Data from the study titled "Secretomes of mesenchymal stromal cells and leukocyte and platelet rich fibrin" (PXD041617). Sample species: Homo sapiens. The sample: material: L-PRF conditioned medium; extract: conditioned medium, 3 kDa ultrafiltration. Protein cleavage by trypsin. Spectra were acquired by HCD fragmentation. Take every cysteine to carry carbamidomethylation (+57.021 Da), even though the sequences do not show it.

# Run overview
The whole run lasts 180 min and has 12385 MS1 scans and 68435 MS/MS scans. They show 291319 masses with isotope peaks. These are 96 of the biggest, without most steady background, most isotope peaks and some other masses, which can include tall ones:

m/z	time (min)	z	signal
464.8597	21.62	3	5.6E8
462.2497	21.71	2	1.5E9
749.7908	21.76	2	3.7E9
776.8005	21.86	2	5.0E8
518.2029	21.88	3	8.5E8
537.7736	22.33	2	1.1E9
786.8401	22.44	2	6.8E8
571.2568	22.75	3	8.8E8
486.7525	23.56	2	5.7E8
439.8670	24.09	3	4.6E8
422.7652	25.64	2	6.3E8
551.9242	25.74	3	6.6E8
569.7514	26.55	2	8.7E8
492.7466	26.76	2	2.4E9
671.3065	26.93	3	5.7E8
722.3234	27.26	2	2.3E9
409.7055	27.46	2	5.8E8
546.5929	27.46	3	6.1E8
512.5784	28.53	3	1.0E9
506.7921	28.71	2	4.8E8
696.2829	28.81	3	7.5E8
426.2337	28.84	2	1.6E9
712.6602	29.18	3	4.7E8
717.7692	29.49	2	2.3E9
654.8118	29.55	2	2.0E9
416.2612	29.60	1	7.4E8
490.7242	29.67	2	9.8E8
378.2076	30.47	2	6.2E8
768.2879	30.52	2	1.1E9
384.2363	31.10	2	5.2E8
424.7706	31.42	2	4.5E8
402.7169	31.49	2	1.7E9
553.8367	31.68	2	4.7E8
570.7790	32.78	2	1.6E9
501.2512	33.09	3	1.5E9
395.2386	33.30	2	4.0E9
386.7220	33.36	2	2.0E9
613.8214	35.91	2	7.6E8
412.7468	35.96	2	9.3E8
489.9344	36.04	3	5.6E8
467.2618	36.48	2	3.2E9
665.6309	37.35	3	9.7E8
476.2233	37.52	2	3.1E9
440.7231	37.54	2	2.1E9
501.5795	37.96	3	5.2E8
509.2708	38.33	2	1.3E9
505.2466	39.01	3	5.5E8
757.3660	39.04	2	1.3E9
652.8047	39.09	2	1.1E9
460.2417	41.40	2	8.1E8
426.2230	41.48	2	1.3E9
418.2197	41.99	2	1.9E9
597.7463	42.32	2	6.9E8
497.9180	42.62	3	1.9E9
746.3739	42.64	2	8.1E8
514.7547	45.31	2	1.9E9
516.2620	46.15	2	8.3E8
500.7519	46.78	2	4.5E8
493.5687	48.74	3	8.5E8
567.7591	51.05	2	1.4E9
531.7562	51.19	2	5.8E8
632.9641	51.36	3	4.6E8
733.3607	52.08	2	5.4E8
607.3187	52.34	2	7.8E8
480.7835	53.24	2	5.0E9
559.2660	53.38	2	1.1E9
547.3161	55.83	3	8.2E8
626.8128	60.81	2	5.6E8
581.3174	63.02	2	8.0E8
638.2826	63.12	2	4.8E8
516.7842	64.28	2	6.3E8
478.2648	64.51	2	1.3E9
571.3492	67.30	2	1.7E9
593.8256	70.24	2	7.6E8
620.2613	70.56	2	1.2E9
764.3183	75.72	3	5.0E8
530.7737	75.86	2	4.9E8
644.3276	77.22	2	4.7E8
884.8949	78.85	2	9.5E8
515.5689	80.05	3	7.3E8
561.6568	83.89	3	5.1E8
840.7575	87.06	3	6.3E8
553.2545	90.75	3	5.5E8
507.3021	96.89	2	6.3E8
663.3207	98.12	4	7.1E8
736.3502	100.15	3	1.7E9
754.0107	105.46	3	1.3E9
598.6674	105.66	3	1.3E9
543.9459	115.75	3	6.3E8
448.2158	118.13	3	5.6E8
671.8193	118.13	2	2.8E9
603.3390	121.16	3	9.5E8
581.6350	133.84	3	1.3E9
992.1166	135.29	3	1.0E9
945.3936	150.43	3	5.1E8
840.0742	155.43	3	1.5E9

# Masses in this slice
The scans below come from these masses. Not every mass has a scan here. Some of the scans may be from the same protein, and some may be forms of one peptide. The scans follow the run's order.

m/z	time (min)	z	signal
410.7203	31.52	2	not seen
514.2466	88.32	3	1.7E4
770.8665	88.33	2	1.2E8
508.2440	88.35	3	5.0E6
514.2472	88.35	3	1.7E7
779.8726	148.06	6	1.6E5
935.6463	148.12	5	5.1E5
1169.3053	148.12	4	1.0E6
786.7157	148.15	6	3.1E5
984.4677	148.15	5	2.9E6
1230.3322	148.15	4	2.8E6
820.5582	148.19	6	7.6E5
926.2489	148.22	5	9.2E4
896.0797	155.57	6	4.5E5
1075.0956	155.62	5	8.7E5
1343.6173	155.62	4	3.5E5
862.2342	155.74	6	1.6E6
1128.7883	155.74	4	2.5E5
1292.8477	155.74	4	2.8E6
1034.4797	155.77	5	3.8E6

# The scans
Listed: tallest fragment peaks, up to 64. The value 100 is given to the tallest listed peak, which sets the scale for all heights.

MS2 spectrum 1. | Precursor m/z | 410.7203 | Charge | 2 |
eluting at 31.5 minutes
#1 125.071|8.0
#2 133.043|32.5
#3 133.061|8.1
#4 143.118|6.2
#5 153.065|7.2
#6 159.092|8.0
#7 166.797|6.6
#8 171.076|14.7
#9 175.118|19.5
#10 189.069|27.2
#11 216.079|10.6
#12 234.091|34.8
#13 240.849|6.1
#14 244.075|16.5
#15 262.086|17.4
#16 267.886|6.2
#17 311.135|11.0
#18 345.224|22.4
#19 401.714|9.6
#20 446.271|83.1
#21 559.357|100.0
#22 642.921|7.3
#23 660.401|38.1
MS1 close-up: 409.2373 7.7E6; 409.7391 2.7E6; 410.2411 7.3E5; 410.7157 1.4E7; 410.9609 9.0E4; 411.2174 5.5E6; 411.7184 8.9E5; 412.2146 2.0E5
Annotated peaks: y1 +R (175.12); y3 +GL (345.22); y4 +T (446.27); y5 +L (559.36); y6 +T (660.40); b2 +CT (262.09); b2-H2O (244.08); a1 (133.04); a2 (234.09); precursor-H2O(2+) (401.71)
Proposed sequence: CTLTGLR 0.99
Protein: Immunoglobulin heavy constant alpha 1 (IGHA1, P01876) (or a close relative)

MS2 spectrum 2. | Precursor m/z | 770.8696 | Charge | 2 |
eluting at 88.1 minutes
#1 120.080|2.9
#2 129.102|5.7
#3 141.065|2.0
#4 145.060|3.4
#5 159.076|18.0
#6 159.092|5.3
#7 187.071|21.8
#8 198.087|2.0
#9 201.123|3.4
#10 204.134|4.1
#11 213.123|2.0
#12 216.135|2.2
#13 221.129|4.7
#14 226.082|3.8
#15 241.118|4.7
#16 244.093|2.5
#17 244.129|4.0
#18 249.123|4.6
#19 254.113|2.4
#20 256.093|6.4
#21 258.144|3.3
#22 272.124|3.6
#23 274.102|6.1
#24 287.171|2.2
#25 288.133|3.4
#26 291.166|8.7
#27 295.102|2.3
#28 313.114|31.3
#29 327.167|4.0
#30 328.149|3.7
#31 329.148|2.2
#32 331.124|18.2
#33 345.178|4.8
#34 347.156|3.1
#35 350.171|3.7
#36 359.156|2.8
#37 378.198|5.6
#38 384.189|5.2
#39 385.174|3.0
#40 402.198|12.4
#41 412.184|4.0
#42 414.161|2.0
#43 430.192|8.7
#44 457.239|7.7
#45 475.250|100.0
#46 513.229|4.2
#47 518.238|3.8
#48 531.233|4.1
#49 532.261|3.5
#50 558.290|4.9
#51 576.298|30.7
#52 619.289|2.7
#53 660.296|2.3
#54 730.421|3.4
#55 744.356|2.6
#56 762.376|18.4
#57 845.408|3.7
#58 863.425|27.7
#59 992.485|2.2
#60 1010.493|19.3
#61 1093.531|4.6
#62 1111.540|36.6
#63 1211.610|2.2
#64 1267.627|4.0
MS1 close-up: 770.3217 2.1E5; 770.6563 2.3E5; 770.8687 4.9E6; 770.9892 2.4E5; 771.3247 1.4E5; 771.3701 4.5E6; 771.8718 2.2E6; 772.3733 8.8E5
Annotated peaks: y2 +GK (204.13); y3 +S (291.17); y4 +S (378.20); y5 +P (475.25); y6 +T (576.30); y7 +W (762.38); y8 +T (863.43); y9 +F (1010.49); y10 +T (1111.54); y12 +GV (1267.63); b2 +DA (187.07); b3 +S (274.10); b4 +G (331.12); b5 +V (430.19); y1-H2O (129.10); y5-H2O (457.24); y6-H2O (558.29); y8-H2O (845.41); y9-H2O (992.49); y10-H2O (1093.53); b3-H2O (256.09); b4-H2O (313.11); b5-H2O (412.18); b6-H2O (513.23); b7-H2O (660.30); a2 (159.08); a5 (402.20); internal SG (145.06); internal VT (201.12); internal TF-CO (221.13); internal SGV (244.13); internal TF (249.12); internal PSS-H2O (254.11); internal GVT (258.14); internal PSS (272.12); internal TW (288.13); internal PSSG (329.15); internal SGVT (345.18); internal TFT (350.17); immonium F (120.08); immonium W (159.09)
Proposed sequence: DASGVTFTWTPSSGK 0.99
Protein: Immunoglobulin heavy constant alpha 1 (IGHA1, P01876)

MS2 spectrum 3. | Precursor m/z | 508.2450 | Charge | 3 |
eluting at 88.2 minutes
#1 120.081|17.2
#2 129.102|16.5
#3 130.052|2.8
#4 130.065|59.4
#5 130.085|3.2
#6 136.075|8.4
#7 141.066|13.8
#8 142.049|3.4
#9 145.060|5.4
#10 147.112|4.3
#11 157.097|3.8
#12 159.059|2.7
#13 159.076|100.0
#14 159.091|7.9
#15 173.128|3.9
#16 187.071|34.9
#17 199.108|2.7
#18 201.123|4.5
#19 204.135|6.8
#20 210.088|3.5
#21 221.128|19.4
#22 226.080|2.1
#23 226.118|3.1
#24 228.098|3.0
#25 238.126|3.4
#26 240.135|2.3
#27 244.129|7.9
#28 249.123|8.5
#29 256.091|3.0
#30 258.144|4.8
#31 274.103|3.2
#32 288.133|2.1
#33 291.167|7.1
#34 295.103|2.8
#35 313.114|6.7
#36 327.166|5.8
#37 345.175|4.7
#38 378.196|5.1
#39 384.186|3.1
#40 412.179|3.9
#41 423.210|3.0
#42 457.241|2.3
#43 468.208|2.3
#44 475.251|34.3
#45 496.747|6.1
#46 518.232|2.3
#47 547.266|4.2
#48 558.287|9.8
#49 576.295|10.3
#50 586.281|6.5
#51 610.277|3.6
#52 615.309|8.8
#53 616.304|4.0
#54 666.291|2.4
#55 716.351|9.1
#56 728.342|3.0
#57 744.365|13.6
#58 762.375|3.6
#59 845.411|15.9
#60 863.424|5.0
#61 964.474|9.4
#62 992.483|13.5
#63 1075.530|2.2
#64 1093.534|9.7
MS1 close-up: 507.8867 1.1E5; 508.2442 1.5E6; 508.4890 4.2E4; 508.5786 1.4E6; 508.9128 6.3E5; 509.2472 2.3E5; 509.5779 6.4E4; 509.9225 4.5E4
Annotated peaks: none
Proposed sequence: unidentified

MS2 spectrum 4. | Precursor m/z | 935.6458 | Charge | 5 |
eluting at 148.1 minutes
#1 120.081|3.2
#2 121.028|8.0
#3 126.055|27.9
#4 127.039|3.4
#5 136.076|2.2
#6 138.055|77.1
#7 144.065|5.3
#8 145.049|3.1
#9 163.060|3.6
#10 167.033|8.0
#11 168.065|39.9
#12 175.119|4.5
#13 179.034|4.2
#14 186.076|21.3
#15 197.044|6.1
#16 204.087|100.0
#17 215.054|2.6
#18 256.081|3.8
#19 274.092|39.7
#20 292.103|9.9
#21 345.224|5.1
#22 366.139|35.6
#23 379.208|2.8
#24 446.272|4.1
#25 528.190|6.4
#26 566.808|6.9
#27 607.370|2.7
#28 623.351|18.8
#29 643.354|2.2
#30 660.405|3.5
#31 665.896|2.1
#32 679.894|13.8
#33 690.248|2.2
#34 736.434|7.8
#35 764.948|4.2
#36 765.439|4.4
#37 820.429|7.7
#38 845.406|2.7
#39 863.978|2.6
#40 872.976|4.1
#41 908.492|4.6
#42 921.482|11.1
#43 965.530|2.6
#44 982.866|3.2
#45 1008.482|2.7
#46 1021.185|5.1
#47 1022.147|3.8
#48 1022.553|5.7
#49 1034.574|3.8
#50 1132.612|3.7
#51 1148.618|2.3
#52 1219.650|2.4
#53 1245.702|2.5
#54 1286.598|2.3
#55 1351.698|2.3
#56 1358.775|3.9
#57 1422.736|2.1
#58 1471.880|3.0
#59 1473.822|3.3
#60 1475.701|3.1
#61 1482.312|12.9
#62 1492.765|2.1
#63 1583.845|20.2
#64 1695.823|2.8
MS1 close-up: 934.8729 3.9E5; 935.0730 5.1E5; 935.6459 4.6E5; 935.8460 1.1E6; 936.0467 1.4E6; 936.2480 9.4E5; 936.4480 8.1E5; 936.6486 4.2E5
Annotated peaks: y1 +R (175.12); y3 +GL (345.22); y4 +T (446.27); y6 +TL (660.41); y7 +C (820.43); y8 +T (921.48); y9 +L (1034.57); y10 +N (1148.62); y11 +A (1219.65); y14 +GSE (1492.77); b5 (607.37); b10 (1132.61); b10(2+) (566.81); b11 +L (1245.70); b11(2+) (623.35); b12 +L (1358.78); b12(2+) (679.89); b13 +L (1471.88); b13(2+) (736.43); b14(2+) +G (764.95); b16(2+) +SE (872.98); b17(2+) +A (908.49); b18(2+) +N (965.53); y14-NH3 (1475.70); b16-H2O(2+) (863.98); HexNAc fragment (138.06); HexNAc fragment (144.07); HexNAc-2H2O (168.07); HexNAc-H2O (186.08); HexNAc (204.09); NeuAc-H2O (274.09); NeuAc (292.10); HexHexNAc (366.14); Hex2HexNAc (528.19); Y0(2+) (1482.31); Y1(2+) (1583.85)
Proposed sequence: LSLHRPALEDLLLGSEAN[+1710.5977]LTCTLTGLR 0.90
Protein: Immunoglobulin heavy constant alpha 1 (IGHA1, P01876) (or a close relative)

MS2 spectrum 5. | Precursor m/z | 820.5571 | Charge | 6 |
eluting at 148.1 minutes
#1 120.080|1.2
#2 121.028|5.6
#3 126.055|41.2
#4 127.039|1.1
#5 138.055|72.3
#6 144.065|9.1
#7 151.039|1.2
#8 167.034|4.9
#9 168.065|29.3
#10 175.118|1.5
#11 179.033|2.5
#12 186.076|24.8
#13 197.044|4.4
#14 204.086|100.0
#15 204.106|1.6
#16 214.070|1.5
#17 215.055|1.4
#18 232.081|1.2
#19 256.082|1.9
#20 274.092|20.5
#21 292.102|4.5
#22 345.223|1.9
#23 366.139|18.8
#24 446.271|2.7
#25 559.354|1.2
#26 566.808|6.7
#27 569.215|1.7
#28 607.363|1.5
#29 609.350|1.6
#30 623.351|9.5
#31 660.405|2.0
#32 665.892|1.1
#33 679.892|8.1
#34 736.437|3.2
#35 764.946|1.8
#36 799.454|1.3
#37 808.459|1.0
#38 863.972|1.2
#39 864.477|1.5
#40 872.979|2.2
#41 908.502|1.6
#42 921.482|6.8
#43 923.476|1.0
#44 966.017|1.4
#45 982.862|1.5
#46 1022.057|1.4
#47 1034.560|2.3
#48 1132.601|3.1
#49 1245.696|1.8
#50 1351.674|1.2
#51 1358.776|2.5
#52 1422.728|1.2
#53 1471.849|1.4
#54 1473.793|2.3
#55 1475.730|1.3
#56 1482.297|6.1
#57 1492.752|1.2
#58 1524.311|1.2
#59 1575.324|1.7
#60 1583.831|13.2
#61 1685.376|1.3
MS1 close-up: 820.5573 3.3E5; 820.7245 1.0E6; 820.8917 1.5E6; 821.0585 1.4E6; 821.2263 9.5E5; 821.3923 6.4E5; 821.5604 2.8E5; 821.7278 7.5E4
Annotated peaks: y1 +R (175.12); y3 +GL (345.22); y4 +T (446.27); y5 +L (559.35); y6 +T (660.41); y8 +TC (921.48); y9 +L (1034.56); y14 (1492.75); b5 (607.36); b10 (1132.60); b10(2+) (566.81); b11 +L (1245.70); b11(2+) (623.35); b12 +L (1358.78); b12(2+) (679.89); b13 +L (1471.85); b13(2+) (736.44); b14(2+) +G (764.95); b15(2+) +S (808.46); b16(2+) +E (872.98); b17(2+) +A (908.50); b19(2+) +NL (1022.06); y14-NH3 (1475.73); b15-H2O(2+) (799.45); b16-H2O(2+) (863.97); b16-NH3(2+) (864.48); HexNAc fragment (138.06); HexNAc fragment (144.07); HexNAc-2H2O (168.07); HexNAc-H2O (186.08); HexNAc (204.09); NeuAc-H2O (274.09); NeuAc (292.10); HexHexNAc (366.14); Y0(2+) (1482.30); Y1(2+) (1583.83); Y2(2+) (1685.38)
Proposed sequence: LSLHRPALEDLLLGSEAN[+1954.7036]LTCTLTGLR 0.90
Protein: Immunoglobulin heavy constant alpha 1 (IGHA1, P01876) (or a close relative)

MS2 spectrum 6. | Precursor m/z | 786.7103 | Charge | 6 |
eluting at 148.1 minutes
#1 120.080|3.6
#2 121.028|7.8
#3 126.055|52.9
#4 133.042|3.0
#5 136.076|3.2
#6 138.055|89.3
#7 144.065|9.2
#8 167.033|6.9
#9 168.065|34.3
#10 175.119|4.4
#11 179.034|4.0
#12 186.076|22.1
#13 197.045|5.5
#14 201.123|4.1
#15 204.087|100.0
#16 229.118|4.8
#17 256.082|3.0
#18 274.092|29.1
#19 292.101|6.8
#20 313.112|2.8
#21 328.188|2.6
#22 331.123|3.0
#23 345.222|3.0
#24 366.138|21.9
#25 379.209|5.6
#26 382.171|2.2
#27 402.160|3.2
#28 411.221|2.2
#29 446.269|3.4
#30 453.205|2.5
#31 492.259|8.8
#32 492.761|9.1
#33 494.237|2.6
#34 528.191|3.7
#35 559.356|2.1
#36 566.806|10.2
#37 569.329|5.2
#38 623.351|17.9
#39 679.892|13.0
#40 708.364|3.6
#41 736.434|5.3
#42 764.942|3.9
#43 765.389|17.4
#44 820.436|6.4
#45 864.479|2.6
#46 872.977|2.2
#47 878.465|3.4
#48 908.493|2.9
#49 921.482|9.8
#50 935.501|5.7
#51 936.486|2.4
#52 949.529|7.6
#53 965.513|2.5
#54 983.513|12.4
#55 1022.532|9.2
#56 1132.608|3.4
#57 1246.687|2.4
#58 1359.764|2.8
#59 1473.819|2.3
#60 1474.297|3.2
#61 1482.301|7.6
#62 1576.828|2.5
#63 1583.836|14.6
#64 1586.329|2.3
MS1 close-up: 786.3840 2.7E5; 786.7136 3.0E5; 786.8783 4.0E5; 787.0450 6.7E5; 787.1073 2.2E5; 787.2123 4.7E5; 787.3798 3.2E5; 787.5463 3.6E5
Annotated peaks: y1 +R (175.12); y3 +GL (345.22); y4 +T (446.27); y5 +L (559.36); y7 +CT (820.44); y8 +T (921.48); b2 +LS (201.12); b10 (1132.61); b10(2+) (566.81); b11(2+) +L (623.35); b12(2+) +L (679.89); b13(2+) +L (736.43); b14(2+) +G (764.94); b16(2+) +SE (872.98); b17(2+) +A (908.49); b18(2+) +N (965.51); b16-NH3(2+) (864.48); HexNAc fragment (138.06); HexNAc fragment (144.07); HexNAc-2H2O (168.07); HexNAc-H2O (186.08); HexNAc (204.09); NeuAc-H2O (274.09); NeuAc (292.10); HexHexNAc (366.14); Hex2HexNAc (528.19); Y0(2+) (1482.30); Y1(2+) (1583.84); internal DL (229.12); internal SEAN (402.16); internal PALE (411.22); immonium C(cam) (133.04)
Proposed sequence: LSLHRPALEDLLLGSEAN[+1751.6242]LTCTLTGLR 0.90
Protein: Immunoglobulin heavy constant alpha 1 (IGHA1, P01876) (or a close relative)

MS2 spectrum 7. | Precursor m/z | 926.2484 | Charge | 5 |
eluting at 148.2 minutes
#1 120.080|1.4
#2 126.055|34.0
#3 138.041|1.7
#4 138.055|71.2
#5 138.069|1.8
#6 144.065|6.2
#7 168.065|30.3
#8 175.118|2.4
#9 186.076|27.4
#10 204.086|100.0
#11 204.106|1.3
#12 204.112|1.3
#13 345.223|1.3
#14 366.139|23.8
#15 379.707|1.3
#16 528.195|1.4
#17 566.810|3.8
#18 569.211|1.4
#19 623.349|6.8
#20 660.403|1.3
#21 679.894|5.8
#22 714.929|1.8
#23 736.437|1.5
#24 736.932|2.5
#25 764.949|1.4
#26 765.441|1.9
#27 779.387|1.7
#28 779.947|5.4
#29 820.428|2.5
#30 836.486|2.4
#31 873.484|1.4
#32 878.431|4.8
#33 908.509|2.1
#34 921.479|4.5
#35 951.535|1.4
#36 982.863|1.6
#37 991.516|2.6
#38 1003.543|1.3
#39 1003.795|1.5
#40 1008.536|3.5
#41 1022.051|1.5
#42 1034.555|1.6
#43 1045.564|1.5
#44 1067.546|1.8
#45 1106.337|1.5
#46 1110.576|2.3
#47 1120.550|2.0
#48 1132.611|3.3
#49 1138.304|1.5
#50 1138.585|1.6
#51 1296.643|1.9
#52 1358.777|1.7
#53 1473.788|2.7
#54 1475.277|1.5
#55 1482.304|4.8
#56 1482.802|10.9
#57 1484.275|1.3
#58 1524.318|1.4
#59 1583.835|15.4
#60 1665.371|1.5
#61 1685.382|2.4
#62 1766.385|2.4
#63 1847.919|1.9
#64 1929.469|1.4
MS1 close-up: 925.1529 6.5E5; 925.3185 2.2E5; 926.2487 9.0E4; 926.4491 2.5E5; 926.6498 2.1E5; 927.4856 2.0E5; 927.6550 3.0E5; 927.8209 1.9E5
Annotated peaks: y1 +R (175.12); y3 +GL (345.22); y6 +TLT (660.40); y7 +C (820.43); y8 +T (921.48); y9 +L (1034.56); b10 (1132.61); b10(2+) (566.81); b11(2+) +L (623.35); b12 +L (1358.78); b12(2+) (679.89); b13(2+) +L (736.44); b14(2+) +G (764.95); b17(2+) +SEA (908.51); b19(2+) +NL (1022.05); HexNAc fragment (138.06); HexNAc fragment (144.07); HexNAc-2H2O (168.07); HexNAc-H2O (186.08); HexNAc (204.09); HexHexNAc (366.14); Hex2HexNAc (528.20); Y0(2+) (1482.30); Y1(2+) (1583.84); Y2(2+) (1685.38); Y3(2+) (1766.39); b13(2+)+i (736.93); Y0(2+)+i (1482.80)
Proposed sequence: LSLHRPALEDLLLGSEAN[+1663.6082]LTCTLTGLR 0.90
Protein: Immunoglobulin heavy constant alpha 1 (IGHA1, P01876) (or a close relative)

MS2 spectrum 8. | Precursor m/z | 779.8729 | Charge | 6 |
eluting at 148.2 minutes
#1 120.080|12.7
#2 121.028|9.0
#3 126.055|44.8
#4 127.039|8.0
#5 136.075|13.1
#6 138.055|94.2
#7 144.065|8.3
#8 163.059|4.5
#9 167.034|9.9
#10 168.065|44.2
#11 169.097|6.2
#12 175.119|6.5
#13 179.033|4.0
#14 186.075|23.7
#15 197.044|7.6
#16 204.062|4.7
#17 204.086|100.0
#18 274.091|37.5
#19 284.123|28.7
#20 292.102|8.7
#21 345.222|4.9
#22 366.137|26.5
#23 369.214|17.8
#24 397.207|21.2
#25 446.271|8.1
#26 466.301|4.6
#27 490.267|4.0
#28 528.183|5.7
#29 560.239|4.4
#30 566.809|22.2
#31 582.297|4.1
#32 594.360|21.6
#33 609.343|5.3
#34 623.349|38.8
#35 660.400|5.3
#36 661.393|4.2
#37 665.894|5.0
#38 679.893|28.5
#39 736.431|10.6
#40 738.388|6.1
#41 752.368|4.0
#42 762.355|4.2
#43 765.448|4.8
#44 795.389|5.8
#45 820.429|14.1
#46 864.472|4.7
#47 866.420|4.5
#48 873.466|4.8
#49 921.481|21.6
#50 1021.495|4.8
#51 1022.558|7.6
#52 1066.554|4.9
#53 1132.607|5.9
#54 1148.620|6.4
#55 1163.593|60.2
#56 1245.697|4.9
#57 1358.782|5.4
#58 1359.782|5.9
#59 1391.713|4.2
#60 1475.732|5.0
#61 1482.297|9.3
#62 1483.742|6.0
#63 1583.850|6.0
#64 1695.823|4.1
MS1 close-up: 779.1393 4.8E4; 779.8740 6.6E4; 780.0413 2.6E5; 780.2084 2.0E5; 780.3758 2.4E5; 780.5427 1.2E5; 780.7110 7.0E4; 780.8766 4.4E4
Annotated peaks: y1 +R (175.12); y3 +GL (345.22); y4 +T (446.27); y6 +TL (660.40); y7 +C (820.43); y8 +T (921.48); y10 +NL (1148.62); b10 (1132.61); b10(2+) (566.81); b11 +L (1245.70); b11(2+) (623.35); b12 +L (1358.78); b12(2+) (679.89); b13(2+) +L (736.43); y14-NH3 (1475.73); b16-NH3(2+) (864.47); HexNAc fragment (138.06); HexNAc fragment (144.07); HexNAc-2H2O (168.07); HexNAc-H2O (186.08); HexNAc (204.09); NeuAc-H2O (274.09); NeuAc (292.10); HexHexNAc (366.14); Hex2HexNAc (528.18); Y0(2+) (1482.30); Y1(2+) (1583.85); internal PA (169.10); b12+i (1359.78)
Proposed sequence: LSLHRPALEDLLLGSEAN[+1710.5977]LTCTLTGLR 0.90
Protein: Immunoglobulin heavy constant alpha 1 (IGHA1, P01876) (or a close relative)

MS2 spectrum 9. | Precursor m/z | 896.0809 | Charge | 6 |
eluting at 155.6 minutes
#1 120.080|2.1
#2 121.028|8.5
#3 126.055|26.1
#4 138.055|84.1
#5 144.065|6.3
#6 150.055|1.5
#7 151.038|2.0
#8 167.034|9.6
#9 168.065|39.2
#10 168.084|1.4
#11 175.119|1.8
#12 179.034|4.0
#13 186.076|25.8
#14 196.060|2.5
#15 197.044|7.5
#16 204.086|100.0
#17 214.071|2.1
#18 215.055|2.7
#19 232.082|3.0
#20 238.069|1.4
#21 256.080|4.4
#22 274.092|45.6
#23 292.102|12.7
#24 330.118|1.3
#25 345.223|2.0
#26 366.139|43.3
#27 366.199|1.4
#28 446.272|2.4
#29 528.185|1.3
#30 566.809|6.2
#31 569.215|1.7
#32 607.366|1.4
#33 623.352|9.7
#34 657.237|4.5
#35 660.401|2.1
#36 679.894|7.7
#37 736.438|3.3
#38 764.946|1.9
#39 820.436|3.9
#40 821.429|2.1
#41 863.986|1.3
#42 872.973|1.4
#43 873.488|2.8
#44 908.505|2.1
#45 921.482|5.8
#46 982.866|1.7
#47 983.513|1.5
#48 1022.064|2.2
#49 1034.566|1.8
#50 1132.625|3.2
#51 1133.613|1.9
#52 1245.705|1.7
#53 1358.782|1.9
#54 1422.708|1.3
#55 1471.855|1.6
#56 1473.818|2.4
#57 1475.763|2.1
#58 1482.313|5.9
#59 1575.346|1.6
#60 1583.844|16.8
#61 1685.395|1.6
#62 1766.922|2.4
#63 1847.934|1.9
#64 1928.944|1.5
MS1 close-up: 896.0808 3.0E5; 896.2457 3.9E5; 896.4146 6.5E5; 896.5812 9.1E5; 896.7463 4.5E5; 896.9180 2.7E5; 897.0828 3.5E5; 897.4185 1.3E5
Annotated peaks: y1 +R (175.12); y3 +GL (345.22); y4 +T (446.27); y6 +TL (660.40); y7 +C (820.44); y8 +T (921.48); y9 +L (1034.57); b5 (607.37); b10 (1132.63); b10(2+) (566.81); b11 +L (1245.71); b11(2+) (623.35); b12 +L (1358.78); b12(2+) (679.89); b13 +L (1471.86); b13(2+) (736.44); b14(2+) +G (764.95); b16(2+) +SE (872.97); b17(2+) +A (908.51); b19(2+) +NL (1022.06); b16-H2O(2+) (863.99); HexNAc fragment (138.06); HexNAc fragment (144.07); HexNAc-2H2O (168.07); HexNAc-H2O (186.08); HexNAc (204.09); NeuAc-H2O (274.09); NeuAc (292.10); HexHexNAc (366.14); HexHexNAcNeuAc (657.24); Y0(2+) (1482.31); Y1(2+) (1583.84); Y2(2+) (1685.40)
Proposed sequence: LSLHRPALEDLLLGSEAN[+2407.8518]LTCTLTGLR 0.90
Protein: Immunoglobulin heavy constant alpha 1 (IGHA1, P01876) (or a close relative)

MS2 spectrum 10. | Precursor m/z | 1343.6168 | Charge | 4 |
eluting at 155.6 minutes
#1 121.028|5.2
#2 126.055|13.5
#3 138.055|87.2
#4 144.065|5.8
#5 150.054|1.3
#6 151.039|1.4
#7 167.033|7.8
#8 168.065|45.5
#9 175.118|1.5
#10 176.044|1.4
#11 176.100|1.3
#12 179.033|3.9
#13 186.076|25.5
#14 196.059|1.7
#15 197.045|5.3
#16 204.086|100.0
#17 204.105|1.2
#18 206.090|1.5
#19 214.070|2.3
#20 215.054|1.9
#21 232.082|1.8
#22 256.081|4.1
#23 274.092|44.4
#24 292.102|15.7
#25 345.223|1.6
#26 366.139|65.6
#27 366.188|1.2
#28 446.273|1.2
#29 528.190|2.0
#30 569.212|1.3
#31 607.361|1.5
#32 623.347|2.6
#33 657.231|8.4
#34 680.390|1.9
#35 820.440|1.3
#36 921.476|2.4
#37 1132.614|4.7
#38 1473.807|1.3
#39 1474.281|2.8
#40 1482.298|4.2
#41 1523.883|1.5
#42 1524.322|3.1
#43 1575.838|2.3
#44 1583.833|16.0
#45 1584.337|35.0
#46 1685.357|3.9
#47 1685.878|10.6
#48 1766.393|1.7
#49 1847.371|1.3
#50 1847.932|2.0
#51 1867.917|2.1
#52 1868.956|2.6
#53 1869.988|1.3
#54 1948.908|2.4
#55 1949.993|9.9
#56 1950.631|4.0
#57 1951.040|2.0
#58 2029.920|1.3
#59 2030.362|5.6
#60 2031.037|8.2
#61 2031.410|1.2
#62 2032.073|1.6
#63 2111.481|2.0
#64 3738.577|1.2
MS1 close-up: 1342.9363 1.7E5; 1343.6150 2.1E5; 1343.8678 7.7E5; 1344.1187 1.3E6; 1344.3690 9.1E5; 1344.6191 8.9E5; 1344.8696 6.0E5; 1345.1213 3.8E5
Annotated peaks: y1 +R (175.12); y3 +GL (345.22); y4 +T (446.27); y7 +CTL (820.44); y8 +T (921.48); b5 (607.36); b10 (1132.61); b11(2+) +L (623.35); HexNAc fragment (138.06); HexNAc fragment (144.07); HexNAc-2H2O (168.07); HexNAc-H2O (186.08); HexNAc (204.09); NeuAc-H2O (274.09); NeuAc (292.10); HexHexNAc (366.14); Hex2HexNAc (528.19); HexHexNAcNeuAc (657.23); Y0(2+) (1482.30); Y1(2+) (1583.83); Y2(2+) (1685.36); Y3(2+) (1766.39); Y1(2+)+i (1584.34)
Proposed sequence: LSLHRPALEDLLLGSEAN[+2407.8518]LTCTLTGLR 0.90
Protein: Immunoglobulin heavy constant alpha 1 (IGHA1, P01876) (or a close relative)

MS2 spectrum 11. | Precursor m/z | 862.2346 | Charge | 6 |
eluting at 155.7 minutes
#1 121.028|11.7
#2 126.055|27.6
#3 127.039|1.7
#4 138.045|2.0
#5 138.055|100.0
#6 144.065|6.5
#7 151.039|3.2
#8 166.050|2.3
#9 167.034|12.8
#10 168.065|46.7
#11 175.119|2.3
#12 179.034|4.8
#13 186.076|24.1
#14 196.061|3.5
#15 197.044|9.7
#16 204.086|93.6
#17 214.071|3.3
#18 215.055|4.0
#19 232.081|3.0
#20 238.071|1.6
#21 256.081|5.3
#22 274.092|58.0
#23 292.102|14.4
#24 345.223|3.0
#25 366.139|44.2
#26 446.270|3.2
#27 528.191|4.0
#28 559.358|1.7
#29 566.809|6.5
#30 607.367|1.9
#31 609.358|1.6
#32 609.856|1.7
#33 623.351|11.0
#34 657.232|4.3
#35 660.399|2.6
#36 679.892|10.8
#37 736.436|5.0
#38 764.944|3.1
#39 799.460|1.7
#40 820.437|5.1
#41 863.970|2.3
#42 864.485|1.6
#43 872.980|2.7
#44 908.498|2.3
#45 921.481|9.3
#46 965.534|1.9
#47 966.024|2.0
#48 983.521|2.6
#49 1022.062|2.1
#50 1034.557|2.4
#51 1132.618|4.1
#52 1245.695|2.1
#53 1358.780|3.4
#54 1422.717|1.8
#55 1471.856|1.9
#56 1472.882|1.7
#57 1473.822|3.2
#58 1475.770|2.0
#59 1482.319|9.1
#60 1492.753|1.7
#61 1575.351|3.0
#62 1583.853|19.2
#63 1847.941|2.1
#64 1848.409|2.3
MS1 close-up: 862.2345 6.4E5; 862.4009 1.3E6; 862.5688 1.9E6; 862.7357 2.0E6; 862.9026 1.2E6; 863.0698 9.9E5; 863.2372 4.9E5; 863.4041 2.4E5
Annotated peaks: y1 +R (175.12); y3 +GL (345.22); y4 +T (446.27); y5 +L (559.36); y6 +T (660.40); y7 +C (820.44); y8 +T (921.48); y9 +L (1034.56); y14 (1492.75); b5 (607.37); b10 (1132.62); b10(2+) (566.81); b11 +L (1245.70); b11(2+) (623.35); b12 +L (1358.78); b12(2+) (679.89); b13 +L (1471.86); b13(2+) (736.44); b14(2+) +G (764.94); b16(2+) +SE (872.98); b17(2+) +A (908.50); b18(2+) +N (965.53); b19(2+) +L (1022.06); b15-H2O(2+) (799.46); b16-H2O(2+) (863.97); HexNAc fragment (138.06); HexNAc fragment (144.07); HexNAc-2H2O (168.07); HexNAc-H2O (186.08); HexNAc (204.09); NeuAc-H2O (274.09); NeuAc (292.10); HexHexNAc (366.14); Hex2HexNAc (528.19); HexHexNAcNeuAc (657.23); Y0(2+) (1482.32); Y1(2+) (1583.85)
Proposed sequence: LSLHRPALEDLLLGSEAN[+2204.7724]LTCTLTGLR 0.90
Protein: Immunoglobulin heavy constant alpha 1 (IGHA1, P01876) (or a close relative)

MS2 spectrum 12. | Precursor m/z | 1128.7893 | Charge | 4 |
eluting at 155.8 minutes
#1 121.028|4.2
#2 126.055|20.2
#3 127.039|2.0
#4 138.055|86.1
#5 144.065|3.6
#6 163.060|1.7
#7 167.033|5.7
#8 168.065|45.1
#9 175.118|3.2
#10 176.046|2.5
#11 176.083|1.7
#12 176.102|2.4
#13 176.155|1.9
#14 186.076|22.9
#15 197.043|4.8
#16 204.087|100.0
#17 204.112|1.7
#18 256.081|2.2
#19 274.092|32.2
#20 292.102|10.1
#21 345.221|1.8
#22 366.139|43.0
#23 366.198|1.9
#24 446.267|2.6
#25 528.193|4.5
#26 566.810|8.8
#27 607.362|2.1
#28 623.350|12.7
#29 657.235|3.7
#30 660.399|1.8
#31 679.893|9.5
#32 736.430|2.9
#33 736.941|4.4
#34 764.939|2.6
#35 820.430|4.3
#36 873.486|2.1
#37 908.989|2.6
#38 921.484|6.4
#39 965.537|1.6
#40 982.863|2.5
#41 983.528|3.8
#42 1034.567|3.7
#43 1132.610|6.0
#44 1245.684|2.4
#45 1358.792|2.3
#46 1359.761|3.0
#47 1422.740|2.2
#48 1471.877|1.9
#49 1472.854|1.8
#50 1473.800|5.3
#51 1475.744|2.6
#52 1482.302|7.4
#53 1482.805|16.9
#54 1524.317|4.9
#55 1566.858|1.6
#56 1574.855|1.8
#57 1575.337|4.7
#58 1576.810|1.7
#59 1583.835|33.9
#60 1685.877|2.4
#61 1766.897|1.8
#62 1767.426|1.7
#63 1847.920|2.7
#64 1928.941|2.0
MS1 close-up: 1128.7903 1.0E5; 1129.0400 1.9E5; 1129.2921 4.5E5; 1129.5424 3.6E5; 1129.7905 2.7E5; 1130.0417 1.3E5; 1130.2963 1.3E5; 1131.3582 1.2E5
Annotated peaks: y1 +R (175.12); y3 +GL (345.22); y4 +T (446.27); y6 +TL (660.40); y7 +C (820.43); y8 +T (921.48); y9 +L (1034.57); b5 (607.36); b10 (1132.61); b10(2+) (566.81); b11 +L (1245.68); b11(2+) (623.35); b12 +L (1358.79); b12(2+) (679.89); b13 +L (1471.88); b13(2+) (736.43); b14(2+) +G (764.94); b18(2+) (965.54); y14-NH3 (1475.74); HexNAc fragment (138.06); HexNAc fragment (144.07); HexNAc-2H2O (168.07); HexNAc-H2O (186.08); HexNAc (204.09); NeuAc-H2O (274.09); NeuAc (292.10); HexHexNAc (366.14); Hex2HexNAc (528.19); HexHexNAcNeuAc (657.24); Y0(2+) (1482.30); Y1(2+) (1583.84); Y0(2+)+i (1482.81)
Proposed sequence: LSLHRPALEDLLLGSEAN[+1548.5448]LTCTLTGLR 0.90
Protein: Immunoglobulin heavy constant alpha 1 (IGHA1, P01876) (or a close relative)

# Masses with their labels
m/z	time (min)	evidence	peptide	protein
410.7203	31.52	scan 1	CTLTGLR	IGHA1 (or a close relative)
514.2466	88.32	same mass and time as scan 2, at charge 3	DASGVTFTWTPSSGK	IGHA1
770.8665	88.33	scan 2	DASGVTFTWTPSSGK	IGHA1
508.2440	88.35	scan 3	unlabelled	-
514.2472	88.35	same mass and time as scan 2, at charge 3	DASGVTFTWTPSSGK	IGHA1
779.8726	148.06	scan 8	LSLHRPALEDLLLGSEAN[+1710.5977]LTCTLTGLR	IGHA1 (or a close relative)
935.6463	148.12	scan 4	LSLHRPALEDLLLGSEAN[+1710.5977]LTCTLTGLR	IGHA1 (or a close relative)
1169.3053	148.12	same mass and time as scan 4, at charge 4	LSLHRPALEDLLLGSEAN[+1710.5977]LTCTLTGLR	IGHA1 (or a close relative)
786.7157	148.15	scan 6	LSLHRPALEDLLLGSEAN[+1751.6242]LTCTLTGLR	IGHA1 (or a close relative)
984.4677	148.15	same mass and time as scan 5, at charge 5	LSLHRPALEDLLLGSEAN[+1954.7036]LTCTLTGLR	IGHA1 (or a close relative)
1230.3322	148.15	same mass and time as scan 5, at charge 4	LSLHRPALEDLLLGSEAN[+1954.7036]LTCTLTGLR	IGHA1 (or a close relative)
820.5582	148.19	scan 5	LSLHRPALEDLLLGSEAN[+1954.7036]LTCTLTGLR	IGHA1 (or a close relative)
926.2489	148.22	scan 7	LSLHRPALEDLLLGSEAN[+1663.6082]LTCTLTGLR	IGHA1 (or a close relative)
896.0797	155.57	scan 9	LSLHRPALEDLLLGSEAN[+2407.8518]LTCTLTGLR	IGHA1 (or a close relative)
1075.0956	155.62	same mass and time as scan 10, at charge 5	LSLHRPALEDLLLGSEAN[+2407.8518]LTCTLTGLR	IGHA1 (or a close relative)
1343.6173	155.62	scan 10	LSLHRPALEDLLLGSEAN[+2407.8518]LTCTLTGLR	IGHA1 (or a close relative)
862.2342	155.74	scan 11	LSLHRPALEDLLLGSEAN[+2204.7724]LTCTLTGLR	IGHA1 (or a close relative)
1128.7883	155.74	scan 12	LSLHRPALEDLLLGSEAN[+1548.5448]LTCTLTGLR	IGHA1 (or a close relative)
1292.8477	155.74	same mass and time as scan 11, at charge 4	LSLHRPALEDLLLGSEAN[+2204.7724]LTCTLTGLR	IGHA1 (or a close relative)
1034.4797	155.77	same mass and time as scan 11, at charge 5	LSLHRPALEDLLLGSEAN[+2204.7724]LTCTLTGLR	IGHA1 (or a close relative)

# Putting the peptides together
- Scans 1, 2, 4, 5, 6, 7, 8, 9, 10, 11 and 12: 3 peptides of Immunoglobulin heavy constant alpha 1 (IGHA1, P01876). These scans cover residues 127-168 of its 398 residues. 2 of the peptides could also come from a close relative.